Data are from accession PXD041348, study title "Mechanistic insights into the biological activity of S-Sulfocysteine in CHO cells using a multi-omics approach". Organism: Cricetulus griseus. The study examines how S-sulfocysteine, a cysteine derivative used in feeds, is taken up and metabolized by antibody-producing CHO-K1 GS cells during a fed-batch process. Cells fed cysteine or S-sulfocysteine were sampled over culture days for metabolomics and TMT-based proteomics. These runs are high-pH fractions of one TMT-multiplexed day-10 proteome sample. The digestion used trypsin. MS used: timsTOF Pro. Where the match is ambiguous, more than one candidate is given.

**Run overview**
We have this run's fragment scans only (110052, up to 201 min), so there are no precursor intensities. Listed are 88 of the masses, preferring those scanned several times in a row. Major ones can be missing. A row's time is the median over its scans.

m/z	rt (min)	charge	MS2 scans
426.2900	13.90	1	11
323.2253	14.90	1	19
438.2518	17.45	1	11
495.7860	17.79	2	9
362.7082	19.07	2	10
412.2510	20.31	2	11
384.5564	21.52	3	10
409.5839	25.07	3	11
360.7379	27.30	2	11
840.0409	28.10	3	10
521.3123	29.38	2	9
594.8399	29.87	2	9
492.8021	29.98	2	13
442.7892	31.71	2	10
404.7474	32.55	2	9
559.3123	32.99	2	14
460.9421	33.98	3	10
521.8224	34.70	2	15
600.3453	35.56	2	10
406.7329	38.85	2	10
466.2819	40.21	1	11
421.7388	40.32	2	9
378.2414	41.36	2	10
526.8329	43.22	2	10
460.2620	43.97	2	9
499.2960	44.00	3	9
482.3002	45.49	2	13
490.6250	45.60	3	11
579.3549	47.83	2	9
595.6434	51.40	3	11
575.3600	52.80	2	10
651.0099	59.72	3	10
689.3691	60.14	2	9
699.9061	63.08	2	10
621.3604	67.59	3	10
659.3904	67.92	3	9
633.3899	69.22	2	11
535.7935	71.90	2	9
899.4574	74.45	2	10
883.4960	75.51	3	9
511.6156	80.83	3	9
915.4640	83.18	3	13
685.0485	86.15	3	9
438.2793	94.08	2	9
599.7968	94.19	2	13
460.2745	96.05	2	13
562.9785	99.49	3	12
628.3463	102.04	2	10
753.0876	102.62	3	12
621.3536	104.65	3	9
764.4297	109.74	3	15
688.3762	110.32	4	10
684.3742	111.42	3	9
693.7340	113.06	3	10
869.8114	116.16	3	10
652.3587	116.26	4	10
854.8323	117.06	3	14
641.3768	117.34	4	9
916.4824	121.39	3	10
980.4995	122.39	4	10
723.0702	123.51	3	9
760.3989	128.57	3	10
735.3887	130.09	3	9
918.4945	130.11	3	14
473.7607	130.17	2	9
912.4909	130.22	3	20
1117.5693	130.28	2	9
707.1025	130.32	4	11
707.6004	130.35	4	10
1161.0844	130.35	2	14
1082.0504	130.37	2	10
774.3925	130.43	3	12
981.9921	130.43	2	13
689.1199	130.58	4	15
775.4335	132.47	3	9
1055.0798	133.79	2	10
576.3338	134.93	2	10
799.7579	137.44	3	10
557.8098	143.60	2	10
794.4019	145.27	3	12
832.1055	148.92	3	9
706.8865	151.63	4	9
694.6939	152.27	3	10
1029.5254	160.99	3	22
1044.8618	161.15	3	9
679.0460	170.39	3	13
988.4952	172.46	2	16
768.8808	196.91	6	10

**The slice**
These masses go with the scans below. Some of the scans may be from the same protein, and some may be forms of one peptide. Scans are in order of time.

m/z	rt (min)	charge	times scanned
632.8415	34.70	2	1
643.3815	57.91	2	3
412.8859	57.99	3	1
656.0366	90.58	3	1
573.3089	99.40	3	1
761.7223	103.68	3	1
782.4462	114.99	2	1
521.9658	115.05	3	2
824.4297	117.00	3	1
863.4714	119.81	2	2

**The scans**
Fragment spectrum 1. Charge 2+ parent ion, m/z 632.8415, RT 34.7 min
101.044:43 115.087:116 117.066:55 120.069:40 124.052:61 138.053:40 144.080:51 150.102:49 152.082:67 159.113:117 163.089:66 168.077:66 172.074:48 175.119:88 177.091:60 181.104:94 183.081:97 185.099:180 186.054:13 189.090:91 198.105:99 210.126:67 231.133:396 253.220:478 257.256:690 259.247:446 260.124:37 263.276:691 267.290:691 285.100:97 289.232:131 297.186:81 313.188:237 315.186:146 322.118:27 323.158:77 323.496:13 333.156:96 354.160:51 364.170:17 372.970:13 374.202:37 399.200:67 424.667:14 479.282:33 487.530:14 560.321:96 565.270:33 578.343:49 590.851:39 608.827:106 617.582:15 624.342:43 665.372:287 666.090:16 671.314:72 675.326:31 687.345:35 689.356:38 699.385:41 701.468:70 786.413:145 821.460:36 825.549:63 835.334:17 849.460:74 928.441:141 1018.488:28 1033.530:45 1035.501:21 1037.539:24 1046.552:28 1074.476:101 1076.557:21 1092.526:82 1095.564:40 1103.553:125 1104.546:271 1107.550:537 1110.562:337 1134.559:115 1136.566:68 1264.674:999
Fragment annotation: 175.119 (y1 +R), 687.345 (y7), 786.413 (y8 +V), 479.282 (b2 +[TMTpro]-SS), 578.343 (b3 +V), 665.372 (b4 +S), 849.460 (b6 +PS), 1033.530 (b8 +PS), 399.200 (y4-NH3), 624.342 (p-NH3++), 1264.674 (p)
Hits:
  [TMTpro]-SSVSPSPSGR (confidence 90%)
Protein: Nuclear pore complex protein Nup214 (Nup214, A0A9J7JWP6)

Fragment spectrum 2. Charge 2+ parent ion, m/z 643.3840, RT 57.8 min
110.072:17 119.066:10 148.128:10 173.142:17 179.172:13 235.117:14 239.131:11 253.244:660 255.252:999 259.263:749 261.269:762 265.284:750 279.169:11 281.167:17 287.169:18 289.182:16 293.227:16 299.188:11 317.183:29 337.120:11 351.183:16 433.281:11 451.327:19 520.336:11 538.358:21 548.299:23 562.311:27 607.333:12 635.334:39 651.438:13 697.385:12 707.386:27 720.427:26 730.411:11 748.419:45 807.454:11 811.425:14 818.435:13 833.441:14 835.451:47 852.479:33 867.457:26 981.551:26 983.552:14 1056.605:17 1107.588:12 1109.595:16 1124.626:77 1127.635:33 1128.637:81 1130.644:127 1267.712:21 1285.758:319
Fragment annotation: 538.358 (y2 +SK[TMTpro]), 651.438 (y3 +L), 548.299 (b3 +[TMTpro]-GDA), 635.334 (b4 +S), 748.419 (b5 +L), 835.451 (b6 +S), 730.411 (b5-H2O), 720.427 (a5), 807.454 (a6), 1285.758 (p)
Hits:
  [TMTpro]-GDASLSK[TMTpro] (confidence 90%)
Protein: Lamin tail domain-containing protein 1 isoform X2 (Lmntd1, A0A9J7GGB2)

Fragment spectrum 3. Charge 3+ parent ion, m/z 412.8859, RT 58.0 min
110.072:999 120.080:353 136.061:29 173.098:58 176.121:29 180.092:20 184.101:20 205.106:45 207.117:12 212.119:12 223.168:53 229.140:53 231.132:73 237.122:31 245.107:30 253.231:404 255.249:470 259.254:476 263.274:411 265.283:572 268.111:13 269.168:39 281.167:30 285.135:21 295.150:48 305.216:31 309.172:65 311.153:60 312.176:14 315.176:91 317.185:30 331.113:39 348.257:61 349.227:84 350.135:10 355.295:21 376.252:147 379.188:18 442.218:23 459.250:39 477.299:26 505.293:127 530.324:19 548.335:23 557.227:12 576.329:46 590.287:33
Fragment annotation: -
Hits: unknown

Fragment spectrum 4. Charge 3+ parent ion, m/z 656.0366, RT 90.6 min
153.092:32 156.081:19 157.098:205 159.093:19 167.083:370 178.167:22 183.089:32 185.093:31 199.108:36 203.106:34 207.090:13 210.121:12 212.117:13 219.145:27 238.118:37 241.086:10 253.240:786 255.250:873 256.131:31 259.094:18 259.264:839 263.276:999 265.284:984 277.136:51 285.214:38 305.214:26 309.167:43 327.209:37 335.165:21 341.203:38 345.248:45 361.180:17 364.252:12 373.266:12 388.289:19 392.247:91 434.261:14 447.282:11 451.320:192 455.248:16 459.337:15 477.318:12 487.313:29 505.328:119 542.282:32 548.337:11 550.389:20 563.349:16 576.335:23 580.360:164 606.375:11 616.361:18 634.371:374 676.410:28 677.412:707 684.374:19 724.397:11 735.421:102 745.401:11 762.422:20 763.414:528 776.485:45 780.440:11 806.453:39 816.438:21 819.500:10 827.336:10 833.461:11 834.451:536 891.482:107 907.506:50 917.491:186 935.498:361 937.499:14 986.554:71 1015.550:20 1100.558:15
Fragment annotation: 451.320 (y1 +K[TMTpro]), 580.360 (y2 +E), 677.412 (y3 +P), 776.485 (y4 +V), 392.247 (b1 +[TMTpro]-S), 505.328 (b2 +I), 634.371 (b3 +E), 763.414 (b4 +E), 834.451 (b5 +A), 935.498 (b6 +T), 487.313 (b2-H2O), 616.361 (b3-H2O), 745.401 (b4-H2O), 816.438 (b5-H2O), 917.491 (b6-H2O), 364.252 (a1), 606.375 (a3), 735.421 (a4), 806.453 (a5), 907.506 (a6), 238.118 (internal PSA-H2O), 256.131 (internal PSA), 305.214 (cleaved tag)
Hits:
  [TMTpro]-SIEEATPSAVPEK[TMTpro] (confidence 99%)
Protein: Nuclear pore complex protein Nup214 (Nup214, A0A9J7JWP6)

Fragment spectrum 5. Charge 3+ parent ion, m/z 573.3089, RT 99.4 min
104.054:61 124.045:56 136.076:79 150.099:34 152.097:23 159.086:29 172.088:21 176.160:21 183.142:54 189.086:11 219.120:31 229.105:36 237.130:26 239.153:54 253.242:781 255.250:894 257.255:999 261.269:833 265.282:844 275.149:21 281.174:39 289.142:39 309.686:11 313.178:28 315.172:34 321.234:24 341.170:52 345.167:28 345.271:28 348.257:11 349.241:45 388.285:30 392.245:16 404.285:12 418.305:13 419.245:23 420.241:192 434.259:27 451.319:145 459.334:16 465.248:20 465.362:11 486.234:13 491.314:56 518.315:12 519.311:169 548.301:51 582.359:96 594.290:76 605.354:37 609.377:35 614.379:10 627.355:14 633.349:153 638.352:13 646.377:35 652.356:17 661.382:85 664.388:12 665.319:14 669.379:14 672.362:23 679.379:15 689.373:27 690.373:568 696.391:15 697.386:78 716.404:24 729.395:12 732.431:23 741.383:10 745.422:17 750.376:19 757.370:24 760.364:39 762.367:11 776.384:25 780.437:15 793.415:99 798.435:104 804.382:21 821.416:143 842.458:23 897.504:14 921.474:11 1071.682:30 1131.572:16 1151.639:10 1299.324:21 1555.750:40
Fragment annotation: 451.319 (y1 +K[TMTpro]), 582.359 (y2 +M), 697.386 (y3 +D), 798.435 (y4 +T), 897.504 (y5 +V), 420.241 (b1 +[TMTpro]-D), 519.311 (b2 +V), 633.349 (b3 +N), 690.373 (b4 +G), 821.416 (b5 +M), 679.379 (y3-H2O), 672.362 (b4-H2O), 804.382 (b5-NH3), 392.245 (a1), 491.314 (a2), 605.354 (a3), 793.415 (a5), 104.054 (immonium M)
Hits:
  [TMTpro]-DVNGMVTDMK[TMTpro] (confidence 99%)
Protein: Nuclear pore complex protein Nup214 (Nup214, A0A9J7JWP6)

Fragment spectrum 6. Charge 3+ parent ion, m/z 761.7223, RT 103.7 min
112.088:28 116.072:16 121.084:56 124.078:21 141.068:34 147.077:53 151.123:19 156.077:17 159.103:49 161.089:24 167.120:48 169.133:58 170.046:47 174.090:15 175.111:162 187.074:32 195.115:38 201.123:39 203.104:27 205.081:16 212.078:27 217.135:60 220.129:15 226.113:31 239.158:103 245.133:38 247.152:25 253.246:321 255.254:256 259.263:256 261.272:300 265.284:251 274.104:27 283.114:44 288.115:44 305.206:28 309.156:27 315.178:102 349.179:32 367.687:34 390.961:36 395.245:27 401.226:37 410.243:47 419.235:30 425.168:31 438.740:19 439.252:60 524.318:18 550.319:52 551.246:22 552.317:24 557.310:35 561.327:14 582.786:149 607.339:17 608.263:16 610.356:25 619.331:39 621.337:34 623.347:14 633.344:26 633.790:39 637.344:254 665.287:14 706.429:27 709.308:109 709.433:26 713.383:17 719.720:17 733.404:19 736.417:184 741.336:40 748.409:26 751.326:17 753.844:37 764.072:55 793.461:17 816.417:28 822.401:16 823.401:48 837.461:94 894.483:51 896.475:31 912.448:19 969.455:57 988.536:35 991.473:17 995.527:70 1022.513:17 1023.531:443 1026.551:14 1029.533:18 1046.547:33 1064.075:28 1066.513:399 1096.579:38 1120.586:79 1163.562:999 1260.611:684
Fragment annotation: 349.179 (y3 +SSR), 551.246 (y5 +SD), 608.263 (y6 +G), 709.308 (y7 +T), 822.401 (y8 +L), 969.455 (y9 +F), 1066.513 (y10 +P), 1163.562 (y11 +P), 1260.611 (y12 +P), 550.319 (b3 +[TMTpro]-SSA), 637.344 (b4 +S), 736.417 (b5 +V), 837.461 (b6 +T), 894.483 (b7 +G), 1023.531 (b8 +E), 1120.586 (b9 +P), 619.331 (b4-H2O), 995.527 (a8), 201.123 (internal VT), 552.317 (internal PPPFL), 112.088 (immonium R-NH3)
Hits:
  [TMTpro]-SSASVTGEPPPFLTGSDSSR (confidence 99%)
Protein: Nuclear pore complex protein Nup214 (Nup214, A0A9J7JWP6)

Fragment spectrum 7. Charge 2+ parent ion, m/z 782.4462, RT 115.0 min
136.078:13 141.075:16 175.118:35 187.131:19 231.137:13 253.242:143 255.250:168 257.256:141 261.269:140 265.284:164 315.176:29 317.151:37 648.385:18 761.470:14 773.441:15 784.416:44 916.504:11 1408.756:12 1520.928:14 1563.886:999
Fragment annotation: 175.118 (y1 +R), 916.504 (y8), 648.385 (b3 +[TMTpro]-TLE), 761.470 (b4 +L), 773.441 (p-H2O++), 1563.886 (p)
Hits:
  [TMTpro]-TLELVTIEGER (confidence 90%)
Protein: Nuclear pore complex protein Nup214 (Nup214, A0A9J7JWP6)

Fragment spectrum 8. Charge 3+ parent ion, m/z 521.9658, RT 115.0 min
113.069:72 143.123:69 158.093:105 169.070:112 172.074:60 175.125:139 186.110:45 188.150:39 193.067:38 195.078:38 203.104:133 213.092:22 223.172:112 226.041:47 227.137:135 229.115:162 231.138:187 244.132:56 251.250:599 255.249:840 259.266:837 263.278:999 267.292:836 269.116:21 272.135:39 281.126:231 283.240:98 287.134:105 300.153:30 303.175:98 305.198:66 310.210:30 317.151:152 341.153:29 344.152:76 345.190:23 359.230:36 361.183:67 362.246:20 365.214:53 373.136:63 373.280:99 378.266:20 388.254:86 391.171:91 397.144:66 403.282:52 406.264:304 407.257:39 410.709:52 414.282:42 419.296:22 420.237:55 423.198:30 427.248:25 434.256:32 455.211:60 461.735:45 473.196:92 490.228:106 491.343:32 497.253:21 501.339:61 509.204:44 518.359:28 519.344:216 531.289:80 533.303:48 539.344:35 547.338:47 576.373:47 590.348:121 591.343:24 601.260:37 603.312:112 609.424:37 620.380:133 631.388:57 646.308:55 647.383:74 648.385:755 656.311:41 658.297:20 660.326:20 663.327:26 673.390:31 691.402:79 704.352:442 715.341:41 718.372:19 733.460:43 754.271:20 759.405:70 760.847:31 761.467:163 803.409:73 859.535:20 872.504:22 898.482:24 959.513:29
Fragment annotation: 361.183 (y3 +GER), 490.228 (y4 +E), 603.312 (y5 +I), 704.352 (y6 +T), 406.264 (b1 +[TMTpro]-T), 519.344 (b2 +L), 648.385 (b3 +E), 761.467 (b4 +L), 158.093 (y1-NH3), 287.134 (y2-NH3), 344.152 (y3-NH3), 473.196 (y4-NH3), 898.482 (y8-H2O), 501.339 (b2-H2O), 378.266 (a1), 491.343 (a2), 300.153 (internal IEG)
Hits:
  [TMTpro]-TLELVTIEGER (confidence 99%)
Protein: Nuclear pore complex protein Nup214 (Nup214, A0A9J7JWP6)

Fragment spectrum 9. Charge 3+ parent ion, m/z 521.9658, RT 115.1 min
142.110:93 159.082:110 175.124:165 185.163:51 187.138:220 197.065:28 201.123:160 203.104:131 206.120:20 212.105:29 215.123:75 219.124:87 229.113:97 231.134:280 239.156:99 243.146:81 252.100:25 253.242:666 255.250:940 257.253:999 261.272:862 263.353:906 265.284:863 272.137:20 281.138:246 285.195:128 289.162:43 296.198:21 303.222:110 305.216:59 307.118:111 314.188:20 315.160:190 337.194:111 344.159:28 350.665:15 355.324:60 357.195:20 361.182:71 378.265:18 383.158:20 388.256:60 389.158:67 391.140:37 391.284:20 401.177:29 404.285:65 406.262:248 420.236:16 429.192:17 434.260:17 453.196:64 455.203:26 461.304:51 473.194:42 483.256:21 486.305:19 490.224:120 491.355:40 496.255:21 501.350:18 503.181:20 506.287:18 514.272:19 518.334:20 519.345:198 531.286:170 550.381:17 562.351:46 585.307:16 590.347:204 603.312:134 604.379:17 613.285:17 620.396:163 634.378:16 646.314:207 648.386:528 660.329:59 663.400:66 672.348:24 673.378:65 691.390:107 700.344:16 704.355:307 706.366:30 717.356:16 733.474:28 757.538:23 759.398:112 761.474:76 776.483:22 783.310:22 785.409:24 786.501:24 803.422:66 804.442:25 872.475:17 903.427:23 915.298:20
Same precursor as scan 8 and at about the same time. Recurring here: scan 8's b1, b2, b3, b4, y3, y4, y5 and y6.
Fragment annotation: 361.182 (y3 +GER), 490.224 (y4 +E), 603.312 (y5 +I), 704.355 (y6 +T), 803.422 (y7 +V), 406.262 (b1 +[TMTpro]-T), 519.345 (b2 +L), 648.386 (b3 +E), 761.474 (b4 +L), 344.159 (y3-NH3), 473.194 (y4-NH3), 785.409 (y7-H2O), 514.272 (y9-H2O++), 378.265 (a1), 491.355 (a2), 620.396 (a3), 733.474 (a4), 305.216 (cleaved tag)
Hits:
  [TMTpro]-TLELVTIEGER (confidence 99%)
Protein: Nuclear pore complex protein Nup214 (Nup214, A0A9J7JWP6)

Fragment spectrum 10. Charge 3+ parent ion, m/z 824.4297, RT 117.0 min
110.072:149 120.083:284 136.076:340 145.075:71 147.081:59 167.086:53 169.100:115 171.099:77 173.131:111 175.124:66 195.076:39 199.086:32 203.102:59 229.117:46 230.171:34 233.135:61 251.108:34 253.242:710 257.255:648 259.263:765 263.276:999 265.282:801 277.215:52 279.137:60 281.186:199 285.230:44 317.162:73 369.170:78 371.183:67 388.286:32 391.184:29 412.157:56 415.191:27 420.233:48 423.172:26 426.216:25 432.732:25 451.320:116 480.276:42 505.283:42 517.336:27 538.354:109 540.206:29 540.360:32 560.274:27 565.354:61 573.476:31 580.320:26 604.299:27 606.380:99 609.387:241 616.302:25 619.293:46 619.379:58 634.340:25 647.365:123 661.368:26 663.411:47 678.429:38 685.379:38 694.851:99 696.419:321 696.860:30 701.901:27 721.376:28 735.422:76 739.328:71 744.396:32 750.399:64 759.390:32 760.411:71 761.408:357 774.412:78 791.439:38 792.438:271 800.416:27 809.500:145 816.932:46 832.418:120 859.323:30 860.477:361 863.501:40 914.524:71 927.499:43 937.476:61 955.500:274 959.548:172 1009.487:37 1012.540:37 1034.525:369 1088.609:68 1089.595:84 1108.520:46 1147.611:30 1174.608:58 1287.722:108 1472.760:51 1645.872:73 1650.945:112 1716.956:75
Fragment annotation: 604.299 (y5), 774.412 (y7 +GI), 937.476 (y8 +Y), 1034.525 (y9 +P), 1147.611 (y10 +L), 606.380 (b3 +[TMTpro]-TSL), 735.422 (b4 +E), 792.438 (b5 +G), 955.500 (b6 +Y), 136.076 (immonium Y)
Hits:
  [TMTpro]-TSLEGYPAGGSLPYGIQTAER (confidence 90%)
Protein: Tyrosyl-DNA phosphodiesterase 1 (Tdp1, G3HBG4)

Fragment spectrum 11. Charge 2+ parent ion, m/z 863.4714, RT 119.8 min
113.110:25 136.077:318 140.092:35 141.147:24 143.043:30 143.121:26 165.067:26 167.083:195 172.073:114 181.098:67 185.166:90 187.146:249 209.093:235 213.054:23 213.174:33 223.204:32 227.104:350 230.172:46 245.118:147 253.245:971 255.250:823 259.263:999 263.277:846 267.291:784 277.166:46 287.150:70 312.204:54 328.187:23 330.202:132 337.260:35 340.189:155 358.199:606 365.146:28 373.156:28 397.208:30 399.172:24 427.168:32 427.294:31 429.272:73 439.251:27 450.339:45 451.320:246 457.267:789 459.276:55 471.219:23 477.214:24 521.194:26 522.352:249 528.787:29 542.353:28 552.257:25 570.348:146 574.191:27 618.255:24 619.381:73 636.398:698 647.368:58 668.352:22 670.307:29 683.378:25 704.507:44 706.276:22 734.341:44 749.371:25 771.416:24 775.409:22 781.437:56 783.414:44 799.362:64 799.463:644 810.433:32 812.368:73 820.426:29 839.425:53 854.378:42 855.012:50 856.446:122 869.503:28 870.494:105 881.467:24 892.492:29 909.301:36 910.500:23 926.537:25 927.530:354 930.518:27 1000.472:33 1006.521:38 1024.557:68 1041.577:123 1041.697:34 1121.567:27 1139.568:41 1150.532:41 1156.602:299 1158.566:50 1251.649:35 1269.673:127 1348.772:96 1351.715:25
Fragment annotation: 451.320 (y1 +K[TMTpro]), 522.352 (y2 +A), 636.398 (y3 +N), 799.463 (y4 +Y), 870.494 (y5 +A), 927.530 (y6 +G), 1041.577 (y7 +N), 1156.602 (y8 +D), 1269.673 (y9 +L), 245.118 (b2 +[Acetyl]-TT), 358.199 (b3 +L), 457.267 (b4 +V), 570.348 (b5 +L), 856.446 (b8 +DNG), 619.381 (y3-NH3), 910.500 (y6-NH3), 1024.557 (y7-NH3), 1139.568 (y8-NH3), 1251.649 (y9-H2O), 1351.715 (y10-NH3), 783.414 (y12-NH3++), 227.104 (b2-H2O), 340.189 (b3-H2O), 439.251 (b4-H2O), 839.425 (b8-NH3), 330.202 (a3), 429.272 (a4), 542.353 (a5), 172.073 (internal NG), 328.187 (internal VLD), 427.294 (internal TLVL), 136.077 (immonium Y)
Hits:
  [Acetyl]-TTLVLDNGAYNAK[TMTpro] (confidence 99%)
Protein: Actin-related protein 6 (Actr6, A0A8C2QL91)

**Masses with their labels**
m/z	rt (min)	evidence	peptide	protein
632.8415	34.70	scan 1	[TMTpro]-SSVSPSPSGR	Nup214
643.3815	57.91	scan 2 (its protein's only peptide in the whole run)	[TMTpro]-GDASLSK[TMTpro]	Lmntd1 (rests on one peptide)
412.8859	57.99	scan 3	unassigned	-
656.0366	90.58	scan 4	[TMTpro]-SIEEATPSAVPEK[TMTpro]	Nup214
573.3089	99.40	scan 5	[TMTpro]-DVNGMVTDMK[TMTpro]	Nup214
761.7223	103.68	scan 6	[TMTpro]-SSASVTGEPPPFLTGSDSSR	Nup214
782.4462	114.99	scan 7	[TMTpro]-TLELVTIEGER	Nup214
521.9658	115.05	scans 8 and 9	[TMTpro]-TLELVTIEGER	Nup214
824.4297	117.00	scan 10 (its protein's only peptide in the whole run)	[TMTpro]-TSLEGYPAGGSLPYGIQTAER	Tdp1 (rests on one peptide)
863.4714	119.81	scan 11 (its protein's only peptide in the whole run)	[Acetyl]-TTLVLDNGAYNAK[TMTpro]	Actr6 (rests on one peptide)

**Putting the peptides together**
- Scans 1, 4, 5, 6, 7, 8 and 9: 5 peptides of Nuclear pore complex protein Nup214 (Nup214, A0A9J7JWP6). These scans cover residues 147-156, 416-426, 490-509, 638-647 and 1494-1506 of its 2079 residues.